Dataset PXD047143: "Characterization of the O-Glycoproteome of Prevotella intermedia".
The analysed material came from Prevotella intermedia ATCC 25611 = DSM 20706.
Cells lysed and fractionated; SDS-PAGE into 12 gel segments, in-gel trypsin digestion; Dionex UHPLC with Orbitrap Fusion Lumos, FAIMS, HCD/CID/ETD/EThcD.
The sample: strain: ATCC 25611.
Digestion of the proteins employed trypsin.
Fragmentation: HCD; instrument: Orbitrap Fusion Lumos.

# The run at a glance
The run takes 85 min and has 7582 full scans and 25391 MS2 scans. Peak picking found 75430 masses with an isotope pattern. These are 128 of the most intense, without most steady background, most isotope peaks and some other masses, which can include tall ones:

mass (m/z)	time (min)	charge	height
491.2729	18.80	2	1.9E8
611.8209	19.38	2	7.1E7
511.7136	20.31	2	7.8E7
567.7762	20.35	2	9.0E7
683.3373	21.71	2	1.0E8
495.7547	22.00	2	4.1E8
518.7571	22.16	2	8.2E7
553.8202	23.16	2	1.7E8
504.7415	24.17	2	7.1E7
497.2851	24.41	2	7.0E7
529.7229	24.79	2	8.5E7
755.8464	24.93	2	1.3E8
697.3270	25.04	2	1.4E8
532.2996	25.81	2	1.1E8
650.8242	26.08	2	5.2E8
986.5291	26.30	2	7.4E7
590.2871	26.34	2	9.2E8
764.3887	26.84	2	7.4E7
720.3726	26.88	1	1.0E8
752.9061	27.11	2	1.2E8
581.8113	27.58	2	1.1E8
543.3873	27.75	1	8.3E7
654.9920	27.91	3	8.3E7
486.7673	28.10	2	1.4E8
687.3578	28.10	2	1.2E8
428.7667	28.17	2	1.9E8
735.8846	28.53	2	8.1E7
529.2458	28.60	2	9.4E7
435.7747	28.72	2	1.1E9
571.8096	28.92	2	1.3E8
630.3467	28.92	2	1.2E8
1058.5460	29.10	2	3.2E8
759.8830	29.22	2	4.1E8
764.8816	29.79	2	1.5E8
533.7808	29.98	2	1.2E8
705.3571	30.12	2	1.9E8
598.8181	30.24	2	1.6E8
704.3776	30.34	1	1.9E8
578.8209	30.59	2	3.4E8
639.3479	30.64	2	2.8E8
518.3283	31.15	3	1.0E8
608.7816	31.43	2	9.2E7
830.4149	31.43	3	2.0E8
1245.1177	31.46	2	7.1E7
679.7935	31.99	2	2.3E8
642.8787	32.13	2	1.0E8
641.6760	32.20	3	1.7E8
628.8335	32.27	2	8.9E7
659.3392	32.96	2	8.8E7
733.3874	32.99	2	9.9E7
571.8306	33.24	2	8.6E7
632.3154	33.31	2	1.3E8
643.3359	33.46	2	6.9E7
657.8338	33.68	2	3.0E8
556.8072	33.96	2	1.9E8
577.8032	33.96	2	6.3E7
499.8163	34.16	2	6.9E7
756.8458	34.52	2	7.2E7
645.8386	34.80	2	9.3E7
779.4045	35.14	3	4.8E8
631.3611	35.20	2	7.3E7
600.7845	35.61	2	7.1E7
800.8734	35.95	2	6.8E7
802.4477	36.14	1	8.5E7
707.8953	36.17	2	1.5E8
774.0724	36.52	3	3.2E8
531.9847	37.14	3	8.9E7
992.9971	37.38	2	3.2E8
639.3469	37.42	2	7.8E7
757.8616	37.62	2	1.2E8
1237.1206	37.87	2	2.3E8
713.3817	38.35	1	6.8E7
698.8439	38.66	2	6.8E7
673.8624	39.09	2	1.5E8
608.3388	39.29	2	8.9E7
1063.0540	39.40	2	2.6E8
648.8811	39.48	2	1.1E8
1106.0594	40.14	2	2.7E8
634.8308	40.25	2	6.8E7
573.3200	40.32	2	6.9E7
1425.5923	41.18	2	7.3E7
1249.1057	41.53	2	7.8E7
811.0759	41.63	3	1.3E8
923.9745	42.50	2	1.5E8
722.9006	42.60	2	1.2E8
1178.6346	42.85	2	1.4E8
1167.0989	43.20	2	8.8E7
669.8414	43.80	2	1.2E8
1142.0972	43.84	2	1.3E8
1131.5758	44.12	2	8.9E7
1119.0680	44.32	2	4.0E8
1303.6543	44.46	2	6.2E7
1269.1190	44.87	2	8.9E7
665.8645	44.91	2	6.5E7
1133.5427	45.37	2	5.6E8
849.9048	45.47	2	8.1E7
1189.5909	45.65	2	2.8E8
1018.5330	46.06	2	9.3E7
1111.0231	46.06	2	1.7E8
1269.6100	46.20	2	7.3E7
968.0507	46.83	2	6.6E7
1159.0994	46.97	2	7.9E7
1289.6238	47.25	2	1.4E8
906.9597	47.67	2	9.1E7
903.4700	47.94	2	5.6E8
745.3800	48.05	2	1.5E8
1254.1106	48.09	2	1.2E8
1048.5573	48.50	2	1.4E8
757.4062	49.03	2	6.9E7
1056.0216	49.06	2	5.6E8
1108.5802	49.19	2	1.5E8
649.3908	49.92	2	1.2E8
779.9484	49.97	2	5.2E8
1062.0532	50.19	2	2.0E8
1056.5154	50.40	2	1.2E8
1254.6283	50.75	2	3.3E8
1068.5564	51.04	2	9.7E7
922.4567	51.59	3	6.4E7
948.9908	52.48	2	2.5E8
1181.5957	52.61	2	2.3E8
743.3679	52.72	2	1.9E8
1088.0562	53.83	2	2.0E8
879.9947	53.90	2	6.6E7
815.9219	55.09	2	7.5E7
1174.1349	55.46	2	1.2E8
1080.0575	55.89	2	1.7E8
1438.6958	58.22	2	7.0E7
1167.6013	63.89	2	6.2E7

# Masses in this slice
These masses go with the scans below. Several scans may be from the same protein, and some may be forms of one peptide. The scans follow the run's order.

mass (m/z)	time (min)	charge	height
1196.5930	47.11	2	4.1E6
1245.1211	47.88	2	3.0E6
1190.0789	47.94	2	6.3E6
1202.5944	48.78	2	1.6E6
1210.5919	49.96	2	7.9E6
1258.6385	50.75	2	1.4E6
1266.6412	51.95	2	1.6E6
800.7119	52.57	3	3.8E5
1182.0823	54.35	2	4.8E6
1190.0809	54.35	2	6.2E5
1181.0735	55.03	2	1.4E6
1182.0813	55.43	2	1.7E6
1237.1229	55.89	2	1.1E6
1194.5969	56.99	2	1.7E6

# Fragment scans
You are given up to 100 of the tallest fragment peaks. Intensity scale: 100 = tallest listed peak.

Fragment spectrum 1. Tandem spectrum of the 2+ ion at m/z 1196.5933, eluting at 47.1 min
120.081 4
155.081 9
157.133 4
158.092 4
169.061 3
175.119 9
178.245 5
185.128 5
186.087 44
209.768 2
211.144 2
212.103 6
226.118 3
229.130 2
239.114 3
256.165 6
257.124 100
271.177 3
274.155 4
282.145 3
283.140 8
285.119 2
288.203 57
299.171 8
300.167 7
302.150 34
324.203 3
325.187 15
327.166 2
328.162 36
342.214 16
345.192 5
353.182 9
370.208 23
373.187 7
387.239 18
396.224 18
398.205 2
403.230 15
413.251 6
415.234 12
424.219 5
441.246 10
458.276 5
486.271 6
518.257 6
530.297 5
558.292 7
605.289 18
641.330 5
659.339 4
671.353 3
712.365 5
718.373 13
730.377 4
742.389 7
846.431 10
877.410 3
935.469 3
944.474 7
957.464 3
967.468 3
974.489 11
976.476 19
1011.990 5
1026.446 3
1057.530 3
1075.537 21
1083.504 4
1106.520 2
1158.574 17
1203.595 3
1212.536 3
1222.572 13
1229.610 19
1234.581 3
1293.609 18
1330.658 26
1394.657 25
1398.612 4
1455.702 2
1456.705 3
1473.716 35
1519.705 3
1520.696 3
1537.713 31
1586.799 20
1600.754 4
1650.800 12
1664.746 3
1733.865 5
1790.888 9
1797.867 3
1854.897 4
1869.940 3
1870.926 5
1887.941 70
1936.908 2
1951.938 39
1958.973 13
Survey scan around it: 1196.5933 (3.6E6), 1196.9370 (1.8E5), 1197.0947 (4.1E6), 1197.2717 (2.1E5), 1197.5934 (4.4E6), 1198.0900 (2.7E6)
Peptide: ANAIAPGFIE[+14.0157]TAM[+15.9949]TQQLSDDIR [very likely, 90%]
Labelled peaks: y1 +R (175.119); y2 +I (288.203); y3 +D (403.230); y4 +D (518.257); y5 +S (605.289); y6 +L (718.373); y7 +Q (846.431); y8 +Q (974.489); y9 +T (1075.537); y10 +M[+15.9949] (1222.572); y11 +A (1293.609); y12 +T (1394.657); y13 +E[+14.0157] (1537.713); y14 +I (1650.800); y15 +F (1797.867); y16 +G (1854.897); y17 +P (1951.938); y17²⁺ (976.476); y18²⁺ +A (1011.990); b2 +AN (186.087); b3 +A (257.124); b4 +I (370.208); b5 +A (441.246); b8 +PGF (742.389); y2-NH3 (271.177); y8-NH3 (957.464); y9-H2O (1057.530); y10-CH4SO (1158.574); y11-CH4SO (1229.610); y12-CH4SO (1330.658); y13-CH4SO (1473.716); y13-H2O (1519.705); y13-NH3 (1520.696); y14-CH4SO (1586.799); y15-CH4SO (1733.865); y16-CH4SO (1790.888); y17-CH4SO (1887.941); y17-CH4SO²⁺ (944.474); y17-H2O²⁺ (967.468); y18-CH4SO (1958.973); b2-NH3 (169.061); b3-H2O (239.114); b4-NH3 (353.182); b5-NH3 (424.219); a2 (158.092); a3 (229.130); a4 (342.214); a5 (413.251); int. PG (155.081); int. AI-CO (157.133); int. AI (185.128); int. APG (226.118); int. AIA (256.165); int. NAI (299.171); int. PGF (302.150); int. APGF (373.187); int. PGFI (415.234); int. PGFIE[+14.0157] (558.292); int. PGFIE[+14.0157]T (659.339); immonium F (120.081)

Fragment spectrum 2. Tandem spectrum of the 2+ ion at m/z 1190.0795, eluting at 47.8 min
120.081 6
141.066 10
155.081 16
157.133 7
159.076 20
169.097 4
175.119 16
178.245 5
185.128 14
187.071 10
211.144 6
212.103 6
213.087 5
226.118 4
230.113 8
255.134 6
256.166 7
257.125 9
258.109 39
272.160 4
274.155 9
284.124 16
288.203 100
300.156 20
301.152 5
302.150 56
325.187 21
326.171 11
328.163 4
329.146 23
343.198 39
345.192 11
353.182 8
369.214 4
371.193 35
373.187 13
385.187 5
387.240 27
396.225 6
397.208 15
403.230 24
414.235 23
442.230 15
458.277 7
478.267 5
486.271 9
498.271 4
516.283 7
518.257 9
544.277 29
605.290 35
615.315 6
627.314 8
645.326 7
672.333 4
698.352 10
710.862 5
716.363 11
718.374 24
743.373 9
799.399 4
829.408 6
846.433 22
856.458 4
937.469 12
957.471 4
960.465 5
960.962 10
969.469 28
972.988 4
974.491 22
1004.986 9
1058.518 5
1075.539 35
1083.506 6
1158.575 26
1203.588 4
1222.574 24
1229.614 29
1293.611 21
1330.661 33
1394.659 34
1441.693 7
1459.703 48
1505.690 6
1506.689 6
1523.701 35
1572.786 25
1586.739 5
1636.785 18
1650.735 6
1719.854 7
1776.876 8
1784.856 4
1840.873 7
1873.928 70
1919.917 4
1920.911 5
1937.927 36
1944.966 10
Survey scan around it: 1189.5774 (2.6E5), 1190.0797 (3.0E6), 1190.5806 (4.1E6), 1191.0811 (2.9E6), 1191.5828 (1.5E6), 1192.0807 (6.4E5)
Compared with scan 1, this peptide measures about 13.03 Da lighter. The peaks in common include that scan's y5, y6, y7, y8, y9, y10, y11 and y12.
Peptide: AN[+0.9840]AIAPGFIETAM[+15.9949]TQQLSDDIR [near certain, 98%]
Labelled peaks: y1 +R (175.119); y2 +I (288.203); y3 +D (403.230); y4 +D (518.257); y5 +S (605.290); y6 +L (718.374); y7 +Q (846.433); y8 +Q (974.491); y9 +T (1075.539); y10 +M[+15.9949] (1222.574); y11 +A (1293.611); y12 +T (1394.659); y13 +E (1523.701); y14 +I (1636.785); y16 +GF (1840.873); y17 +P (1937.927); y17²⁺ (969.469); y18²⁺ +A (1004.986); b2 +AN[+0.9840] (187.071); b3 +A (258.109); b4 +I (371.193); b5 +A (442.230); b8 +PGF (743.373); b9 +I (856.458); y7-NH3 (829.408); y8-NH3 (957.471); y9-NH3 (1058.518); y10-CH4SO (1158.575); y11-CH4SO (1229.614); y12-CH4SO (1330.661); y13-CH4SO (1459.703); y13-H2O (1505.690); y14-CH4SO (1572.786); y15-CH4SO (1719.854); y16-CH4SO (1776.876); y17-CH4SO (1873.928); y17-H2O (1919.917); y17-NH3 (1920.911); y17-CH4SO²⁺ (937.469); y17-H2O²⁺ (960.465); y17-NH3²⁺ (960.962); y18-CH4SO (1944.966); y18-CH4SO²⁺ (972.988); b4-H2O (353.182); a2 (159.076); a3 (230.113); a4 (343.198); a5 (414.235); int. PG (155.081); int. AI-CO (157.133); int. AP (169.097); int. AI (185.128); int. APG (226.118); int. AIA (256.166); int. QQ (257.125); int. N[+0.9840]AI (300.156); int. PGF (302.150); int. APGF (373.187); int. PGFIE (544.277); int. PGFIET (645.326); immonium F (120.081); y13-H2O isotope (1506.689)

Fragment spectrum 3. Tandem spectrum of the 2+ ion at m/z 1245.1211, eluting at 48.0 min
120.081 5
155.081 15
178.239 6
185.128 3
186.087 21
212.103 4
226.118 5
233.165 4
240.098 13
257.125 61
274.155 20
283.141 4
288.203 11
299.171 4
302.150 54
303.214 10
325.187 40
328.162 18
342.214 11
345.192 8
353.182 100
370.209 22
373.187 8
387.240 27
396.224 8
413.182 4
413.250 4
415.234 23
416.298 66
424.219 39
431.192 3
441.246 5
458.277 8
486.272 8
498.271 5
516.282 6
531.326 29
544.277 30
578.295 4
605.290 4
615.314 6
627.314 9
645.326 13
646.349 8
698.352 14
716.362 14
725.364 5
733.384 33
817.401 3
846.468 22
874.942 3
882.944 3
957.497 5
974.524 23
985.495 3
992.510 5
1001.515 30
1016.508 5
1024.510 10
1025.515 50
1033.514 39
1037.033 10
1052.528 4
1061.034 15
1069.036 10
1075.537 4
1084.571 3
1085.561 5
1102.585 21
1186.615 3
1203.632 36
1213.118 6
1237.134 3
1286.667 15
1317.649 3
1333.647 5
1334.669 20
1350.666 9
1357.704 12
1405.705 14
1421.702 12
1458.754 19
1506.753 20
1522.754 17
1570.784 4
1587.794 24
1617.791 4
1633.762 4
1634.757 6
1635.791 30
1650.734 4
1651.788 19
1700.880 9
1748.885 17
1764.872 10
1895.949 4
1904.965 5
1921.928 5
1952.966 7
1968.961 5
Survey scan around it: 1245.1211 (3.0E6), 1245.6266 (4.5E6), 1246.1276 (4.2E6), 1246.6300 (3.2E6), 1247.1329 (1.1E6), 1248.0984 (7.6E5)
Peptide: no confident match

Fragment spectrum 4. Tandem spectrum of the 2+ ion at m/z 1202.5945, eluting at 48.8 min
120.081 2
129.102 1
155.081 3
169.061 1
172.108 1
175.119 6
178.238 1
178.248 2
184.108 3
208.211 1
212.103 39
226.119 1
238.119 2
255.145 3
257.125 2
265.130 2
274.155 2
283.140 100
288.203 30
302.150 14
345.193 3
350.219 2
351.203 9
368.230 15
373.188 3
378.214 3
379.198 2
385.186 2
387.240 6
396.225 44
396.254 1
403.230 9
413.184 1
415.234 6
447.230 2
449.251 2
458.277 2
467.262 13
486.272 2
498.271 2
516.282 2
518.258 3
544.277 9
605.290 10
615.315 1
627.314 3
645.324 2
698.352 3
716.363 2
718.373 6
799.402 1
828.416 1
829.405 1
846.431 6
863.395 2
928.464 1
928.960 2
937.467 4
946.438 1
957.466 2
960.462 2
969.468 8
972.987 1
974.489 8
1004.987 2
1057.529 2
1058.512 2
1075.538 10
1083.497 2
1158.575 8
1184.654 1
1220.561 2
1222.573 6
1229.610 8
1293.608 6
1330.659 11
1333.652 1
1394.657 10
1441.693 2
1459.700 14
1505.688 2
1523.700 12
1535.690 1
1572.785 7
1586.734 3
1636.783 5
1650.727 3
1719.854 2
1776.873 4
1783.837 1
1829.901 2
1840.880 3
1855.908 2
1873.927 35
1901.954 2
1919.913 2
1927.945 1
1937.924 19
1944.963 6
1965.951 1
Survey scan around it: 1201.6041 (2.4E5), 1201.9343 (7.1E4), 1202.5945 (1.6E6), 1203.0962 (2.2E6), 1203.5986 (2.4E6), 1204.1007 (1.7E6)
Against scan 1, this peptide measures about 12.00 Da heavier. The peaks in common include that scan's y5, y6, y7, y8, y9, y10, y11 and y12.
Peptide: [+26.0157]-ANAIAPGFIETAM[+15.9949]TQQLSDDIR [likely, 80%]
Labelled peaks: y1 +R (175.119); y2 +I (288.203); y3 +D (403.230); y4 +D (518.258); y5 +S (605.290); y6 +L (718.373); y7 +Q (846.431); y8 +Q (974.489); y9 +T (1075.538); y10 +M[+15.9949] (1222.573); y11 +A (1293.608); y12 +T (1394.657); y13 +E (1523.700); y14 +I (1636.783); y16 +GF (1840.880); y17 +P (1937.924); y17²⁺ (969.468); y18²⁺ +A (1004.987); b2 +[+26.0157]-AN (212.103); b3 +A (283.140); b4 +I (396.225); b5 +A (467.262); y7-H2O (828.416); y7-NH3 (829.405); y8-NH3 (957.466); y9-H2O (1057.529); y9-NH3 (1058.512); y10-CH4SO (1158.575); y11-CH4SO (1229.610); y12-CH4SO (1330.659); y13-CH4SO (1459.700); y13-H2O (1505.688); y14-CH4SO (1572.785); y15-CH4SO (1719.854); y16-CH4SO (1776.873); y17-CH4SO (1873.927); y17-H2O (1919.913); y17-CH4SO²⁺ (937.467); y17-H2O²⁺ (960.462); y18-CH4SO (1944.963); y18-CH4SO²⁺ (972.987); b3-H2O (265.130); b4-H2O (378.214); b4-NH3 (379.198); b5-H2O (449.251); a2 (184.108); a3 (255.145); a4 (368.230); int. PG (155.081); int. APG (226.119); int. QQ (257.125); int. PGF (302.150); int. APGF (373.188); int. PGFI (415.234); int. PGFIE (544.277); int. PGFIET (645.324); immonium F (120.081)

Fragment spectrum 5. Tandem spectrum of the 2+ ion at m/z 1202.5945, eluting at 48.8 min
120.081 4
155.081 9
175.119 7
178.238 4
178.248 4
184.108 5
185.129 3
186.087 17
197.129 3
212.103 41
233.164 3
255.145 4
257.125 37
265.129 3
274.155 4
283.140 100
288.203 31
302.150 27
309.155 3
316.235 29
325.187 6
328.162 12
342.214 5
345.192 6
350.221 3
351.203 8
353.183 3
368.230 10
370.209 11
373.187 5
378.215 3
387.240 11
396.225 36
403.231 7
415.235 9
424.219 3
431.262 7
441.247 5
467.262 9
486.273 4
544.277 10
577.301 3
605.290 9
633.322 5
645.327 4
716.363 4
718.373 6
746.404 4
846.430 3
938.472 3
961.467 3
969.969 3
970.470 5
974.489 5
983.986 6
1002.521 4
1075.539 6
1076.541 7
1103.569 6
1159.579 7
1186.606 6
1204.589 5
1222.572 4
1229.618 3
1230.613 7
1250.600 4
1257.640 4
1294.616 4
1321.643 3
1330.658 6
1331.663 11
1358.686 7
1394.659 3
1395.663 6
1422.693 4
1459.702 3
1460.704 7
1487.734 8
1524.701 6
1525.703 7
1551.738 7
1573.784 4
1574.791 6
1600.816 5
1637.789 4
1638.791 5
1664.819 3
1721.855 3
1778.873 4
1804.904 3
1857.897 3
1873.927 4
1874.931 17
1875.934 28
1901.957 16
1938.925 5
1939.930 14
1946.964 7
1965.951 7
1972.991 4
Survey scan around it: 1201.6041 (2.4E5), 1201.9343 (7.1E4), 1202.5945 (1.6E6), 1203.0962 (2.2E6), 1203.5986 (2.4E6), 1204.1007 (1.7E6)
Against scan 1, this peptide measures about 12.00 Da heavier. Shared peaks include that scan's y3, y5, y6, y7, y8, y9, y10 and y12.
Peptide: [+26.0157]-ANAIAPGFIETAM[+15.9949]TQQLSDDIR [very likely, 90%]
Labelled peaks: y1 +R (175.119); y2 +I (288.203); y3 +D (403.231); y5 +SD (605.290); y6 +L (718.373); y7 +Q (846.430); y8 +Q (974.489); y9 +T (1075.539); y10 +M[+15.9949] (1222.572); y12 +TA (1394.659); b2 +[+26.0157]-AN (212.103); b3 +A (283.140); b4 +I (396.225); b5 +A (467.262); y11-CH4SO (1229.618); y12-CH4SO (1330.658); y13-CH4SO (1459.702); y17-CH4SO (1873.927); b3-H2O (265.129); b4-H2O (378.215); a2 (184.108); a3 (255.145); a4 (368.230); int. PGF (302.150); int. QQL (370.209); int. APGF (373.187); int. PGFI (415.235); int. PGFIE (544.277); int. PGFIET (645.327); immonium F (120.081); y9 isotope (1076.541)

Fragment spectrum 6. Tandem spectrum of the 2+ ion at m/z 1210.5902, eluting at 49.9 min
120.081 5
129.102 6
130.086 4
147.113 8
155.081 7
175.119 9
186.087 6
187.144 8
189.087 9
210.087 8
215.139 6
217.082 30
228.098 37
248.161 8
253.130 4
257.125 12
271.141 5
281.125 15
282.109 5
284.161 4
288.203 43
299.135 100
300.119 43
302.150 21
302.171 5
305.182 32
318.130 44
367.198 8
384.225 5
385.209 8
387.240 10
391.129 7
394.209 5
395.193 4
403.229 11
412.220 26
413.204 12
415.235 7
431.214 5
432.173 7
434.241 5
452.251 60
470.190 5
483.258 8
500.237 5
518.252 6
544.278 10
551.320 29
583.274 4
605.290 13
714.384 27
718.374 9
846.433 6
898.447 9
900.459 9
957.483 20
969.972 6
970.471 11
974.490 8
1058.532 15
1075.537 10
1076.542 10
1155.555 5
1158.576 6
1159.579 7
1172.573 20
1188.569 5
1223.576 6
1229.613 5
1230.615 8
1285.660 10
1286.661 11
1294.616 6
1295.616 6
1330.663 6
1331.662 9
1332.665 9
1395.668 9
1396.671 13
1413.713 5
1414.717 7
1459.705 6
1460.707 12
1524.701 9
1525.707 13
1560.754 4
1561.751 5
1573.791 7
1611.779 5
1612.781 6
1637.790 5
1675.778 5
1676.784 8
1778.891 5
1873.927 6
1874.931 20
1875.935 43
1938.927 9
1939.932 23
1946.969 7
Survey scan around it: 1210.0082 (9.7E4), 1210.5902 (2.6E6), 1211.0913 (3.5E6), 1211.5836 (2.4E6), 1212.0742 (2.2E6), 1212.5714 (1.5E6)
Compared with scan 5, this peptide measures about 15.99 Da heavier. Recurring here: that scan's y1, y2, y3, y5, y6, y7, y8 and y9. Shifted by that mass: that scan's b2 to 228.098, b3 to 299.135, b4 to 412.220, b5 to 483.258.
Peptide: [+42.0106]-ANAIAPGFIETAM[+15.9949]TQQLSDDIR [likely, 70%]; or [+42.0106]-ANAIAP[+15.9949]GFIETAMTQQLSDDIR [long shot, 15%]
Positional isomers that this scan does not fully resolve.
Labelled peaks for the leading candidate: y1 +R (175.119); y2 +I (288.203); y3 +D (403.229); y5 +SD (605.290); y6 +L (718.374); y7 +Q (846.433); y8 +Q (974.490); y9 +T (1075.537); b2 +[+42.0106]-AN (228.098); b3 +A (299.135); b4 +I (412.220); b5 +A (483.258); y10-CH4SO (1158.576); y11-CH4SO (1229.613); y12-CH4SO (1330.663); y13-CH4SO (1459.705); y17-CH4SO (1873.927); b2-H2O (210.087); b3-H2O (281.125); b3-NH3 (282.109); b4-H2O (394.209); b4-NH3 (395.193); a3 (271.141); a4 (384.225); int. PGF (302.150); int. PGFI (415.235); int. PGFIE (544.278); immonium F (120.081); y9 isotope (1076.542); y10-CH4SO isotope (1159.579); y12-CH4SO isotope (1331.662); y12-CH4SO 2nd isotope (1332.665)

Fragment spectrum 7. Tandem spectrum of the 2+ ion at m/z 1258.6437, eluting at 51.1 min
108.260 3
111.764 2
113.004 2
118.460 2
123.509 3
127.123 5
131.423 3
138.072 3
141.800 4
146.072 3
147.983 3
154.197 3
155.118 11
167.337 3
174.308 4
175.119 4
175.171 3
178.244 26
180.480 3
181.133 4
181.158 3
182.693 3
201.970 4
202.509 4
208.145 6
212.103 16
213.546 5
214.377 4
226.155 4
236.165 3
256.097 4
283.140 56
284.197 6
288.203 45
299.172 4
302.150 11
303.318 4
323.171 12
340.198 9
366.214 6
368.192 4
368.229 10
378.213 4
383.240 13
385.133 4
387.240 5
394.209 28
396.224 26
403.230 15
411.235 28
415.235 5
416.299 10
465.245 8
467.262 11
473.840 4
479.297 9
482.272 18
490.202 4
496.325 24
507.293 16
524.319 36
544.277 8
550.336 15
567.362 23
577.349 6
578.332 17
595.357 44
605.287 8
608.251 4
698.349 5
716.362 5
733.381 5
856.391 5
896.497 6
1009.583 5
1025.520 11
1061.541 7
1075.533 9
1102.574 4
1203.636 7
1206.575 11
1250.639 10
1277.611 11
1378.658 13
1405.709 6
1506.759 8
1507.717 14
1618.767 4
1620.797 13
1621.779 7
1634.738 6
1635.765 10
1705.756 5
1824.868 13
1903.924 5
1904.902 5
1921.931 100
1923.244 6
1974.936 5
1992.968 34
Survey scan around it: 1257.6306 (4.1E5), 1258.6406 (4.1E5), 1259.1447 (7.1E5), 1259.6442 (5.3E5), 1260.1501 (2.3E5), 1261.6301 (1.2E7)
Peptide: [+26.0157]-ANAIAPGFIETAMTQQLSDDIRK [long shot, 30%]
Labelled peaks: y3 +IRK (416.299); y6 +SDD (733.381); y10 (1203.636); y12 +AM (1405.709); y13 +T (1506.759); y18²⁺ (1025.520); b2 +[+26.0157]-AN (212.103); b3 +A (283.140); b4 +I (396.224); b5 +A (467.262); y6-NH3 (716.362); y14-NH3 (1618.767); b4-H2O (378.213); a4 (368.229)

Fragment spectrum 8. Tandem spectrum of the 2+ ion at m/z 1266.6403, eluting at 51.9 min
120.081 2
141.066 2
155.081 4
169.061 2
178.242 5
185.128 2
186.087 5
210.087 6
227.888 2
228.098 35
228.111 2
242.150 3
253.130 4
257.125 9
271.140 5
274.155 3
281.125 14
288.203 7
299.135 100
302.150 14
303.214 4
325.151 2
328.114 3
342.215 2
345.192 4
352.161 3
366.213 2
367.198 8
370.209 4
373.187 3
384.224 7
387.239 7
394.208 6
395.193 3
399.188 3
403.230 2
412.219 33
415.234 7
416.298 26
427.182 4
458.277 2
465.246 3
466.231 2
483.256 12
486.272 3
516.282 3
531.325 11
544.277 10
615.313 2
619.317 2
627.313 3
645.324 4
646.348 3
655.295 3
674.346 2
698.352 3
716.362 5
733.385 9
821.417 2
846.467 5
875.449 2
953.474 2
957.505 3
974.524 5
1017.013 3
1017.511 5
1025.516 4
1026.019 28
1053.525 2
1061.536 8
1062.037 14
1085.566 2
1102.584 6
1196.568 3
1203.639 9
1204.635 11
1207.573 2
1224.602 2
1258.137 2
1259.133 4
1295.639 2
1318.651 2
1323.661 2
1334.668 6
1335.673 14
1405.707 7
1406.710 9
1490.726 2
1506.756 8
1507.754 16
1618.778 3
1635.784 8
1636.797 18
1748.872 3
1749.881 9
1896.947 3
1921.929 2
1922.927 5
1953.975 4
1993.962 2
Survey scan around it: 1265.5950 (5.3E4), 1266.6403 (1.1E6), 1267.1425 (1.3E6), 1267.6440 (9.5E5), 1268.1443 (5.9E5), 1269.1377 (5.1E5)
Compared with scan 5, this peptide measures about 128.09 Da heavier. Shifted by that mass: that scan's y1 to 303.214 (y2 here), y2 to 416.298 (y3 here), y3 to 531.325 (y4 here), y5 to 733.385 (y6 here), y6 to 846.467 (y7 here).
Peptide: [+42.0106]-ANAIAPGFIETAMTQQLSDDIRK [likely, 80%]
Labelled peaks: y2 +RK (303.214); y3 +I (416.298); y4 +D (531.325); y5 +D (646.348); y6 +S (733.385); y7 +L (846.467); y8 +Q (974.524); y9 +Q (1102.584); y10 +T (1203.639); y11 +M (1334.668); y12 +A (1405.707); y13 +T (1506.756); y14 +E (1635.784); y15 +I (1748.872); y18²⁺ +PGF (1025.516); b2 +[+42.0106]-AN (228.098); b3 +A (299.135); b4 +I (412.219); b5 +A (483.256); y6-NH3 (716.362); y8-NH3 (957.505); y9-NH3 (1085.566); y14-NH3 (1618.778); y18-NH3²⁺ (1017.013); b2-H2O (210.087); b3-H2O (281.125); b4-H2O (394.208); b4-NH3 (395.193); b5-H2O (465.246); b5-NH3 (466.231); b7-H2O (619.317); a3 (271.140); a4 (384.224); precursor-NH3²⁺ (1258.137); int. PG (155.081); int. AI (185.128); int. NA (186.087); int. QL (242.150); int. QQ (257.125); int. PGF (302.150); int. QQL (370.209); int. APGF (373.187); int. PGFI (415.234); int. PGFIE (544.277); int. PGFIET (645.324); immonium F (120.081); y18-NH3²⁺ isotope (1017.511); y10 isotope (1204.635); y12 isotope (1406.710)

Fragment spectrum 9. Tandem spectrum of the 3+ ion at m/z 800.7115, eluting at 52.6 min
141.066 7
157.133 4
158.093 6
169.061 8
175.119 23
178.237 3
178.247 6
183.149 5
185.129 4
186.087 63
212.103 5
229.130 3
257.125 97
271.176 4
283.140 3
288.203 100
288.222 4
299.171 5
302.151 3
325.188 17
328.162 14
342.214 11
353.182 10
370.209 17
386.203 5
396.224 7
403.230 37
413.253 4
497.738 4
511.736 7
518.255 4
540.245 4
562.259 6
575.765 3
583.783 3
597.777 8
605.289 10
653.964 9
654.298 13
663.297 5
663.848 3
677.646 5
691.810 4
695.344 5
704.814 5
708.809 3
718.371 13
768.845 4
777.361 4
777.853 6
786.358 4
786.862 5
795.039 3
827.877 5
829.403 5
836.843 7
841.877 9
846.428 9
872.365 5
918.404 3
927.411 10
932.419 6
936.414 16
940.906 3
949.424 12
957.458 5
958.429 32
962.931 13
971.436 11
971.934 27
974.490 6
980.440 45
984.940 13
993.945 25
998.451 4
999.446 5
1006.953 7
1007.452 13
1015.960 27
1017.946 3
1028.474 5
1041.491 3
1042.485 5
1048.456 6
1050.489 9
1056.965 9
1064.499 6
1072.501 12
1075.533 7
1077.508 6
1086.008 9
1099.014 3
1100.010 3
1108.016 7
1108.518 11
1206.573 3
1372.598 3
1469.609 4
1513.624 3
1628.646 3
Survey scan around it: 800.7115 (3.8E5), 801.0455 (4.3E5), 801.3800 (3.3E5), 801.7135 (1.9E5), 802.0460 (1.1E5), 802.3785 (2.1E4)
Compared with scan 5, the neutral mass is about 4.06 Da lighter. The peaks in common include scan 5's y1, y2, y3, y5, y6, y7, y8 and y9.
Peptide: ANAIAPGFIETAMTQQLSDDIR + a calcium ion in place of two protons (+37.947 Da) (site open) [very likely, 90%]
Labelled peaks: y1 +R (175.119); y2 +I (288.203); y3 +D (403.230); y4 +D (518.255); y5 +S (605.289); y6 +L (718.371); y7 +Q (846.428); y8 +Q (974.490); y9 +T (1075.533); y10 +M (1206.573); y17²⁺ (980.440); y18²⁺ +A (1015.960); y19²⁺ +I (1072.501); y20²⁺ +A (1108.016); b2 +AN (186.087); b3 +A (257.125); b4 +I (370.209); y2-NH3 (271.176); y3-NH3 (386.203); y7-NH3 (829.403); y8-NH3 (957.458); y17-H2O²⁺ (971.436); y17-NH3²⁺ (971.934); y18-H2O²⁺ (1006.953); y18-NH3²⁺ (1007.452); y20-H2O²⁺ (1099.014); b2-NH3 (169.061); b4-NH3 (353.182); a2 (158.093); a3 (229.130); a4 (342.214); precursor-NH3³⁺ (795.039); int. AI-CO (157.133); int. AI (185.129); int. NAI (299.171); int. PGF (302.151); y20²⁺ isotope (1108.518)

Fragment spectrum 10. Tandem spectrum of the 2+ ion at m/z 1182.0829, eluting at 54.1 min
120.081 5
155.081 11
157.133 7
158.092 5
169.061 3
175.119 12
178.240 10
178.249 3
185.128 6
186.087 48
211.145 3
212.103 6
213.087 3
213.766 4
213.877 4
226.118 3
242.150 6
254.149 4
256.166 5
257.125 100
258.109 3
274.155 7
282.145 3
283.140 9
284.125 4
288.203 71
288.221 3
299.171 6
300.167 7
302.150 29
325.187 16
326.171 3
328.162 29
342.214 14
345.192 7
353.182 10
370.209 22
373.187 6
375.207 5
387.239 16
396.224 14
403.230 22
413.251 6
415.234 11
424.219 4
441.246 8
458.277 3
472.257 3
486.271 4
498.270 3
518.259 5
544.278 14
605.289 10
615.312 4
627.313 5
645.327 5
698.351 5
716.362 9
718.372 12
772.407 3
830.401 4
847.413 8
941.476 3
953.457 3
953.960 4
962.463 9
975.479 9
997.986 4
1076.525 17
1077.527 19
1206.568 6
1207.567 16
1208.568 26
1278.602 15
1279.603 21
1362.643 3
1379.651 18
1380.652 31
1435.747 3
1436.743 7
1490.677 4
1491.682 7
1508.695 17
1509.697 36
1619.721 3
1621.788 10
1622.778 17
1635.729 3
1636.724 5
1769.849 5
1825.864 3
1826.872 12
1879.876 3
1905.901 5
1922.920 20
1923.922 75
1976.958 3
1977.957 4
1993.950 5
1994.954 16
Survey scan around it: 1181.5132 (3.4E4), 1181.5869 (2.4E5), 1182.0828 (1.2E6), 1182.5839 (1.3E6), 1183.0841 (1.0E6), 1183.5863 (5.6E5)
Against scan 2, the neutral mass is about 15.99 Da lighter. Shared peaks include that scan's y1, y2, y3, y4, y5 and y6.
Peptide: ANAIAPGFIETAMTQQ[+0.9840]LSDDIR [very likely, 90%]; or ANAIAPGFIETAMTQ[+0.9840]QLSDDIR [long shot, 5%]
Positional isomers that this scan does not fully resolve.
Labelled peaks for the leading candidate: y1 +R (175.119); y2 +I (288.203); y3 +D (403.230); y4 +D (518.259); y5 +S (605.289); y6 +L (718.372); y7 +Q[+0.9840] (847.413); y8 +Q (975.479); y9 +T (1076.525); y10 +M (1207.567); y11 +A (1278.602); y12 +T (1379.651); y13 +E (1508.695); y14 +I (1621.788); y16 +GF (1825.864); y17 +P (1922.920); y18 +A (1993.950); b2 +AN (186.087); b3 +A (257.125); b4 +I (370.209); b5 +A (441.246); y13-H2O (1490.677); y17-NH3 (1905.901); y17-NH3²⁺ (953.457); b2-NH3 (169.061); b4-NH3 (353.182); b5-NH3 (424.219); a2 (158.092); a4 (342.214); a5 (413.251); int. PG (155.081); int. AI-CO (157.133); int. AI (185.128); int. APG (226.118); int. AIA (256.166); int. QQ[+0.9840] (258.109); int. NAI (299.171); int. PGF (302.150); int. APGF (373.187); int. PGFI (415.234); int. PGFIE (544.278); int. PGFIET (645.327); immonium F (120.081); y17-NH3²⁺ isotope (953.960); y9 isotope (1077.527); y11 isotope (1279.603); y12 isotope (1380.652); y14 isotope (1622.778)

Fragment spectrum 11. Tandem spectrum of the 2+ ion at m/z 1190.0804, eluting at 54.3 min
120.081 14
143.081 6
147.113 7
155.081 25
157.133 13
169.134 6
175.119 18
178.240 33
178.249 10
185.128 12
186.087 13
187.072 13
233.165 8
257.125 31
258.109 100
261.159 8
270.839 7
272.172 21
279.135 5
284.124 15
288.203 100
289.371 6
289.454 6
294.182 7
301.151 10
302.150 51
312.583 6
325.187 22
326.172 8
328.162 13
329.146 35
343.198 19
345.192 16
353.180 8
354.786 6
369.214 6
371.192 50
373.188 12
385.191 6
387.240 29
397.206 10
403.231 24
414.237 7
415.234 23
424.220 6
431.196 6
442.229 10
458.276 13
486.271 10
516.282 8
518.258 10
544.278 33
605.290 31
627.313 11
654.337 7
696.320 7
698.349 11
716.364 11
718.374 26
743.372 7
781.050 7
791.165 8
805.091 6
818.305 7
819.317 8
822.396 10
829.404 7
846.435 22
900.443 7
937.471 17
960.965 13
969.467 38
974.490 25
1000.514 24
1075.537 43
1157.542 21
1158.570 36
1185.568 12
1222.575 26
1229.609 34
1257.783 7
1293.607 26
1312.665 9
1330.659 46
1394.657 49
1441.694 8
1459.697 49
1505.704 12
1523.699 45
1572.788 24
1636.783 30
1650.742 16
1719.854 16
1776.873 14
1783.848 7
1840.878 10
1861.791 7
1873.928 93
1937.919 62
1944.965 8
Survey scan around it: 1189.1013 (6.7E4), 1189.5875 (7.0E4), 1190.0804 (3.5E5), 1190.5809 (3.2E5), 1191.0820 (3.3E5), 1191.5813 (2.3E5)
The same precursor as scan 2, but 6 min later. Recurring here: scan 2's y10, y11, y12, y13, y14, y16, y17 and y17²⁺.
Peptide: AN[+0.9840]AIAPGFIETAM[+15.9949]TQQLSDDIR [very likely, 95%]
Labelled peaks: y1 +R (175.119); y2 +I (288.203); y3 +D (403.231); y4 +D (518.258); y5 +S (605.290); y6 +L (718.374); y7 +Q (846.435); y8 +Q (974.490); y9 +T (1075.537); y10 +M[+15.9949] (1222.575); y11 +A (1293.607); y12 +T (1394.657); y13 +E (1523.699); y14 +I (1636.783); y15 +F (1783.848); y16 +G (1840.878); y17 +P (1937.919); y17²⁺ (969.467); b2 +AN[+0.9840] (187.072); b3 +A (258.109); b4 +I (371.192); b5 +A (442.229); b8 +PGF (743.372); y7-NH3 (829.404); y10-CH4SO (1158.570); y11-CH4SO (1229.609); y12-CH4SO (1330.659); y13-CH4SO (1459.697); y14-CH4SO (1572.788); y15-CH4SO (1719.854); y16-CH4SO (1776.873); y17-CH4SO (1873.928); y17-CH4SO²⁺ (937.471); y18-CH4SO (1944.965); b4-H2O (353.180); b5-H2O (424.220); a4 (343.198); a5 (414.237); int. PG (155.081); int. AI-CO (157.133); int. AI (185.128); int. FI-CO (233.165); int. QQ (257.125); int. FI (261.159); int. PGF (302.150); int. APGF (373.188); int. PGFI (415.234); int. PGFIE (544.278); immonium F (120.081)

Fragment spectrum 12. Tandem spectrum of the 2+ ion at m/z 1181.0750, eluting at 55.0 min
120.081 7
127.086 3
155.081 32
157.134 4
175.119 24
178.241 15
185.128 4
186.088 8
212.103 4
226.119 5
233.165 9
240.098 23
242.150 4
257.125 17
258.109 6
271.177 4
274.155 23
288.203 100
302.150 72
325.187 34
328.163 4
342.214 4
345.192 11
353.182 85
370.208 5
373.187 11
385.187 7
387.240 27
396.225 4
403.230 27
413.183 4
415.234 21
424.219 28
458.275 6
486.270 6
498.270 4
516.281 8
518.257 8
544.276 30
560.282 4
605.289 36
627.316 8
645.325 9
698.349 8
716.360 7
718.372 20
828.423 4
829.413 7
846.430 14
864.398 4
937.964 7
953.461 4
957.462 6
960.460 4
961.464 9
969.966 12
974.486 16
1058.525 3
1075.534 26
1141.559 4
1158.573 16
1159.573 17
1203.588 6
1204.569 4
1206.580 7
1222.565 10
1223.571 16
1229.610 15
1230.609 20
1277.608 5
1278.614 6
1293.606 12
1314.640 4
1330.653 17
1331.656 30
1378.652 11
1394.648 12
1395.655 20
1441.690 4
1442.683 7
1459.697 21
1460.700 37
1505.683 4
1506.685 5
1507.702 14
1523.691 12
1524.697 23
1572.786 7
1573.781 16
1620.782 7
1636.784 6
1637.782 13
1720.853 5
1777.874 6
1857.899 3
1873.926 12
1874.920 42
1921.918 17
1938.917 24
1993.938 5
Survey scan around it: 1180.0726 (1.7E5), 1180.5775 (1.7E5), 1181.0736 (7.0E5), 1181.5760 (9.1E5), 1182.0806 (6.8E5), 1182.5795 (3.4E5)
Peptide: unassigned

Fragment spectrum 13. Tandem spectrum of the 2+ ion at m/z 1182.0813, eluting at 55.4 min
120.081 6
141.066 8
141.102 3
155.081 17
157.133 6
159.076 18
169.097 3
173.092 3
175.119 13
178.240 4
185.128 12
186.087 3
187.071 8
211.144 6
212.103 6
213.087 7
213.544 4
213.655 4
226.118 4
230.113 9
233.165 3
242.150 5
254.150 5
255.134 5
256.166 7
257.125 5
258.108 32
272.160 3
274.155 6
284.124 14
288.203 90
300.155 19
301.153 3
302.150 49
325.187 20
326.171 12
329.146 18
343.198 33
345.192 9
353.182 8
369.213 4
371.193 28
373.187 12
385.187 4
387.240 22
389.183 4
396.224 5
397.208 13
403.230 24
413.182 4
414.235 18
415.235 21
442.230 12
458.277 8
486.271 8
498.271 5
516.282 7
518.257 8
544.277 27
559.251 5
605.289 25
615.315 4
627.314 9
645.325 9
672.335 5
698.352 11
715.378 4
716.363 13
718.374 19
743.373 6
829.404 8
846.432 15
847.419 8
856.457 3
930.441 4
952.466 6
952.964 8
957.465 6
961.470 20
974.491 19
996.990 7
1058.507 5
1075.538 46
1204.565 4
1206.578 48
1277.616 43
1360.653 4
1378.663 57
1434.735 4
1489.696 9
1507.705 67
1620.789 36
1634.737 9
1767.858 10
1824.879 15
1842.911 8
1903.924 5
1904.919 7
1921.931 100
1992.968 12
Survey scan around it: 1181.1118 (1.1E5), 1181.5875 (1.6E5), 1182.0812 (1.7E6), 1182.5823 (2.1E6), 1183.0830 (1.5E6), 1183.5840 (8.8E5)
The same precursor as scan 10. A modification may sit on another residue here, which would move the fragments between the two sites. The peaks in common include that scan's y1, y2, y3, y4, y5 and y6.
Peptide: AN[+0.9840]AIAPGFIETAMTQQLSDDIR [near certain, 98%]
Labelled peaks: y1 +R (175.119); y2 +I (288.203); y3 +D (403.230); y4 +D (518.257); y5 +S (605.289); y6 +L (718.374); y7 +Q (846.432); y8 +Q (974.491); y9 +T (1075.538); y10 +M (1206.578); y11 +A (1277.616); y12 +T (1378.663); y13 +E (1507.705); y14 +I (1620.789); y15 +F (1767.858); y16 +G (1824.879); y17 +P (1921.931); y17²⁺ (961.470); y18 +A (1992.968); y18²⁺ (996.990); b2 +AN[+0.9840] (187.071); b3 +A (258.108); b4 +I (371.193); b5 +A (442.230); b8 +PGF (743.373); b9 +I (856.457); y7-NH3 (829.404); y8-NH3 (957.465); y9-NH3 (1058.507); y12-H2O (1360.653); y13-H2O (1489.696); y17-H2O (1903.924); y17-NH3 (1904.919); y17-H2O²⁺ (952.466); y17-NH3²⁺ (952.964); b4-H2O (353.182); a2 (159.076); a3 (230.113); a4 (343.198); a5 (414.235); a8 (715.378); int. AP-CO (141.102); int. PG (155.081); int. AI-CO (157.133); int. AP (169.097); int. TA (173.092); int. AI (185.128); int. APG (226.118); int. QL (242.150); int. AIA (256.166); int. QQ (257.125); int. N[+0.9840]AI (300.155); int. PGF (302.150); int. APGF (373.187); int. PGFI (415.235); int. PGFIE (544.277); int. PGFIET (645.325); immonium F (120.081)

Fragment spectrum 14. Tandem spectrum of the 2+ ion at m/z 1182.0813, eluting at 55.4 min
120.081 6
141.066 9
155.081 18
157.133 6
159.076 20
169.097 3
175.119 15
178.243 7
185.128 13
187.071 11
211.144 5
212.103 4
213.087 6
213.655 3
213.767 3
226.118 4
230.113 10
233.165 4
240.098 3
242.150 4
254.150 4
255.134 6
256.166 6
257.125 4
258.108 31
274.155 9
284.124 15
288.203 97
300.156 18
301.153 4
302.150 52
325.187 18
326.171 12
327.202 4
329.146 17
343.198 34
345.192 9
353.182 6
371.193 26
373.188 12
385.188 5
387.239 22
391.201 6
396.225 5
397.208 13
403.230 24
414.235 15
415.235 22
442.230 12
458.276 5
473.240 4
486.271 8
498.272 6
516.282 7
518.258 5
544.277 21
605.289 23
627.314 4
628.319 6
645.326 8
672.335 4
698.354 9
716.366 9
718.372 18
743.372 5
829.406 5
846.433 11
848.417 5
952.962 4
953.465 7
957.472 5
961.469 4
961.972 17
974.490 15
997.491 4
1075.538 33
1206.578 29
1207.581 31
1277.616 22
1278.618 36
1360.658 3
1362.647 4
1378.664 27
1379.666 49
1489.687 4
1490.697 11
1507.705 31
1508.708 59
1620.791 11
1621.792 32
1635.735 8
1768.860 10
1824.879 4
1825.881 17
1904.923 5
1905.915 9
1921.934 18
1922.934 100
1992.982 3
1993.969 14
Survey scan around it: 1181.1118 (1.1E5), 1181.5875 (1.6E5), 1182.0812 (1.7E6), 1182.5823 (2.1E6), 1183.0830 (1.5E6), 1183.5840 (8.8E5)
The same precursor as scan 13 and at about the same time. The peaks in common include scan 13's y11, y12, y13, y14, y16, y17, y17²⁺ and y18.
Peptide: AN[+0.9840]AIAPGFIETAMTQQLSDDIR [near certain, 98%]
Labelled peaks: y1 +R (175.119); y2 +I (288.203); y3 +D (403.230); y4 +D (518.258); y5 +S (605.289); y6 +L (718.372); y7 +Q (846.433); y8 +Q (974.490); y9 +T (1075.538); y10 +M (1206.578); y11 +A (1277.616); y12 +T (1378.664); y13 +E (1507.705); y14 +I (1620.791); y16 +GF (1824.879); y17 +P (1921.934); y17²⁺ (961.469); y18 +A (1992.982); b2 +AN[+0.9840] (187.071); b3 +A (258.108); b4 +I (371.193); b5 +A (442.230); b8 +PGF (743.372); y7-NH3 (829.406); y8-NH3 (957.472); y12-H2O (1360.658); y13-H2O (1489.687); y17-NH3 (1904.923); y17-NH3²⁺ (952.962); b3-H2O (240.098); b4-H2O (353.182); a2 (159.076); a3 (230.113); a4 (343.198); a5 (414.235); int. APG (226.118); int. AIA (256.166); int. N[+0.9840]AI (300.156); int. PGF (302.150); int. APGF (373.188); int. PGFI (415.235); int. PGFIE (544.277); int. PGFIET (645.326); immonium F (120.081); y17-NH3²⁺ isotope (953.465); y10 isotope (1207.581); y17-NH3 isotope (1905.915)

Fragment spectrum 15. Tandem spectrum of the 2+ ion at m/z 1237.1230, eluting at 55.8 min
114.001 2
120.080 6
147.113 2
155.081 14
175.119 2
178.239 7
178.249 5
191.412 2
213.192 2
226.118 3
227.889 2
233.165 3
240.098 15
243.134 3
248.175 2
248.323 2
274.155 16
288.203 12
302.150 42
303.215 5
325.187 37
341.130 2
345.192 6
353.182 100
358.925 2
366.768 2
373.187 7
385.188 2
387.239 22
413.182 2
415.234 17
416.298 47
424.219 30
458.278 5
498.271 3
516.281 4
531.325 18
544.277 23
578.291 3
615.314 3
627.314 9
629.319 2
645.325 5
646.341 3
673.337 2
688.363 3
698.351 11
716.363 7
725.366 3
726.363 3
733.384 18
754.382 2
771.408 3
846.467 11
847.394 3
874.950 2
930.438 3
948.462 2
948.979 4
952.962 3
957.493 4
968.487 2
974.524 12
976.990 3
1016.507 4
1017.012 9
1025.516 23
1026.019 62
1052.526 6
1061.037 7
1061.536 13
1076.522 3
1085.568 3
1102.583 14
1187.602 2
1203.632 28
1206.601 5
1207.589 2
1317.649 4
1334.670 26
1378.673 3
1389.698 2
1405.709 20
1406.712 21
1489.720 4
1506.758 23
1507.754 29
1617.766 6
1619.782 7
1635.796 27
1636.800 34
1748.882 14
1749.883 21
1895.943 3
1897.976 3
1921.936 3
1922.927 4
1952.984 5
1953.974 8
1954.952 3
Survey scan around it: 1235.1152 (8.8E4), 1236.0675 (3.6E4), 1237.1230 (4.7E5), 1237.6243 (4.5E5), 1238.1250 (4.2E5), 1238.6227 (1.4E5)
Peptide: AN[-17.0265]AIAPGFIETAMTQQLSDDIRK [likely, 70%]
Labelled peaks: y1 +K (147.113); y2 +R (303.215); y3 +I (416.298); y4 +D (531.325); y6 +SD (733.384); y7 +L (846.467); y8 +Q (974.524); y9 +Q (1102.583); y10 +T (1203.632); y11 +M (1334.670); y12 +A (1405.709); y13 +T (1506.758); y14 +E (1635.796); y15 +I (1748.882); y15²⁺ (874.950); y16 +F (1895.943); y17 +G (1952.984); y17²⁺ (976.990); y18²⁺ +P (1025.516); y19²⁺ +A (1061.037); b3 +AN[-17.0265]A (240.098); b4 +I (353.182); b5 +A (424.219); b7 +PG (578.291); b8 +F (725.366); y5-NH3 (629.319); y6-NH3 (716.363); y8-NH3 (957.493); y9-NH3 (1085.568); y11-NH3 (1317.649); y13-NH3 (1489.720); y18-H2O²⁺ (1016.507); y18-NH3²⁺ (1017.012); y19-NH3²⁺ (1052.526); a4 (325.187); int. PG (155.081); int. APG (226.118); int. IE (243.134); int. PGF (302.150); int. APGF (373.187); int. PGFI (415.234); int. PGFIE (544.277); int. PGFIET (645.325); immonium F (120.080); y19²⁺ isotope (1061.536); y12 isotope (1406.712); y13 isotope (1507.754); y14 isotope (1636.800); y15 isotope (1749.883); y17 isotope (1953.974)

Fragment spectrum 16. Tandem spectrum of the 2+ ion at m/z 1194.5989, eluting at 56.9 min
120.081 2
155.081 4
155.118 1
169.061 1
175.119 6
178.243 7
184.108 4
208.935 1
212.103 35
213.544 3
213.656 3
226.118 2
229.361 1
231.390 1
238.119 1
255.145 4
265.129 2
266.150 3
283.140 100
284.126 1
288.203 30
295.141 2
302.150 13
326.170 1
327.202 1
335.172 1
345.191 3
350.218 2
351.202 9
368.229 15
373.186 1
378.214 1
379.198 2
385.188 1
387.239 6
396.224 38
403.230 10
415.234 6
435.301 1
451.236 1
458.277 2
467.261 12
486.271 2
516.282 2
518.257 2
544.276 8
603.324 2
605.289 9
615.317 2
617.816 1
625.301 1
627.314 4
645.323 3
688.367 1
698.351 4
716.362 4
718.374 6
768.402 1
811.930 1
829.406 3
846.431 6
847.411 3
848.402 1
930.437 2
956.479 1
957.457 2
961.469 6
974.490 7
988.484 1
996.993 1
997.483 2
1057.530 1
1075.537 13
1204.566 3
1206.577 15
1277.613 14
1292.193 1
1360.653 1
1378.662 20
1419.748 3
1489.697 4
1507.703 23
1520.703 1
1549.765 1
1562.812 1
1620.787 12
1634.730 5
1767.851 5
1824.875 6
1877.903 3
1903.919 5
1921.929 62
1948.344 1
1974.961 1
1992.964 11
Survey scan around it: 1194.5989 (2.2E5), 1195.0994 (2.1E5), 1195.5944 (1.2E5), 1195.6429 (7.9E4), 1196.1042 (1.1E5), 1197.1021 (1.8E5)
Against scan 5, the neutral mass is about 15.99 Da lighter. Recurring here: that scan's y1, y2, y3, y5, y6, y7, y8 and y9. Moved by the same mass: scan 5's y10 to 1206.577, y12 to 1378.662.
Peptide: [+26.0157]-ANAIAPGFIETAMTQQLSDDIR [very likely, 85%]
Labelled peaks: y1 +R (175.119); y2 +I (288.203); y3 +D (403.230); y4 +D (518.257); y5 +S (605.289); y6 +L (718.374); y7 +Q (846.431); y8 +Q (974.490); y9 +T (1075.537); y10 +M (1206.577); y11 +A (1277.613); y12 +T (1378.662); y13 +E (1507.703); y14 +I (1620.787); y15 +F (1767.851); y16 +G (1824.875); y17 +P (1921.929); y17²⁺ (961.469); y18 +A (1992.964); y18²⁺ (996.993); b2 +[+26.0157]-AN (212.103); b3 +A (283.140); b4 +I (396.224); b5 +A (467.261); b8 +PGF (768.402); y7-NH3 (829.406); y8-H2O (956.479); y8-NH3 (957.457); y9-H2O (1057.530); y12-H2O (1360.653); y13-H2O (1489.697); y17-H2O (1903.919); y18-H2O (1974.961); b3-H2O (265.129); b4-H2O (378.214); b4-NH3 (379.198); b7-H2O (603.324); a2 (184.108); a3 (255.145); a4 (368.229); int. PG (155.081); int. APG (226.118); int. PGF (302.150); int. APGF (373.186); int. PGFI (415.234); int. PGFIE (544.276); int. PGFIET (645.323); immonium F (120.081)

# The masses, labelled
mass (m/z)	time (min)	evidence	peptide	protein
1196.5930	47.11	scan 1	ANAIAPGFIE[+14.0157]TAM[+15.9949]TQQLSDDIR	fabG
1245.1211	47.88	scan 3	not assigned	-
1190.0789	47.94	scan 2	AN[+0.9840]AIAPGFIETAM[+15.9949]TQQLSDDIR	fabG
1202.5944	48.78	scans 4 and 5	[+26.0157]-ANAIAPGFIETAM[+15.9949]TQQLSDDIR	fabG
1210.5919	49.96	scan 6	[+42.0106]-ANAIAPGFIETAM[+15.9949]TQQLSDDIR (site uncertain)	fabG
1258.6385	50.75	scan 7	[+26.0157]-ANAIAPGFIETAMTQQLSDDIRK (only a guess)	fabG, if the peptide is right
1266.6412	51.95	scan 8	[+42.0106]-ANAIAPGFIETAMTQQLSDDIRK (uncertain)	fabG, if the peptide is right
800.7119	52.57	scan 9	ANAIAPGFIETAMTQQLSDDIR and a calcium ion in place of two protons (+37.947 Da), position not fixed by the fragments	fabG
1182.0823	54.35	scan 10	ANAIAPGFIETAMTQQ[+0.9840]LSDDIR (site uncertain)	fabG
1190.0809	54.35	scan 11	AN[+0.9840]AIAPGFIETAM[+15.9949]TQQLSDDIR	fabG
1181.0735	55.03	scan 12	not assigned	-
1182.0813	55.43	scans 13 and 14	AN[+0.9840]AIAPGFIETAMTQQLSDDIR	fabG
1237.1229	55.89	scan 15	AN[-17.0265]AIAPGFIETAMTQQLSDDIRK (uncertain)	fabG, if the peptide is right
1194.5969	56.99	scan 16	[+26.0157]-ANAIAPGFIETAMTQQLSDDIR	fabG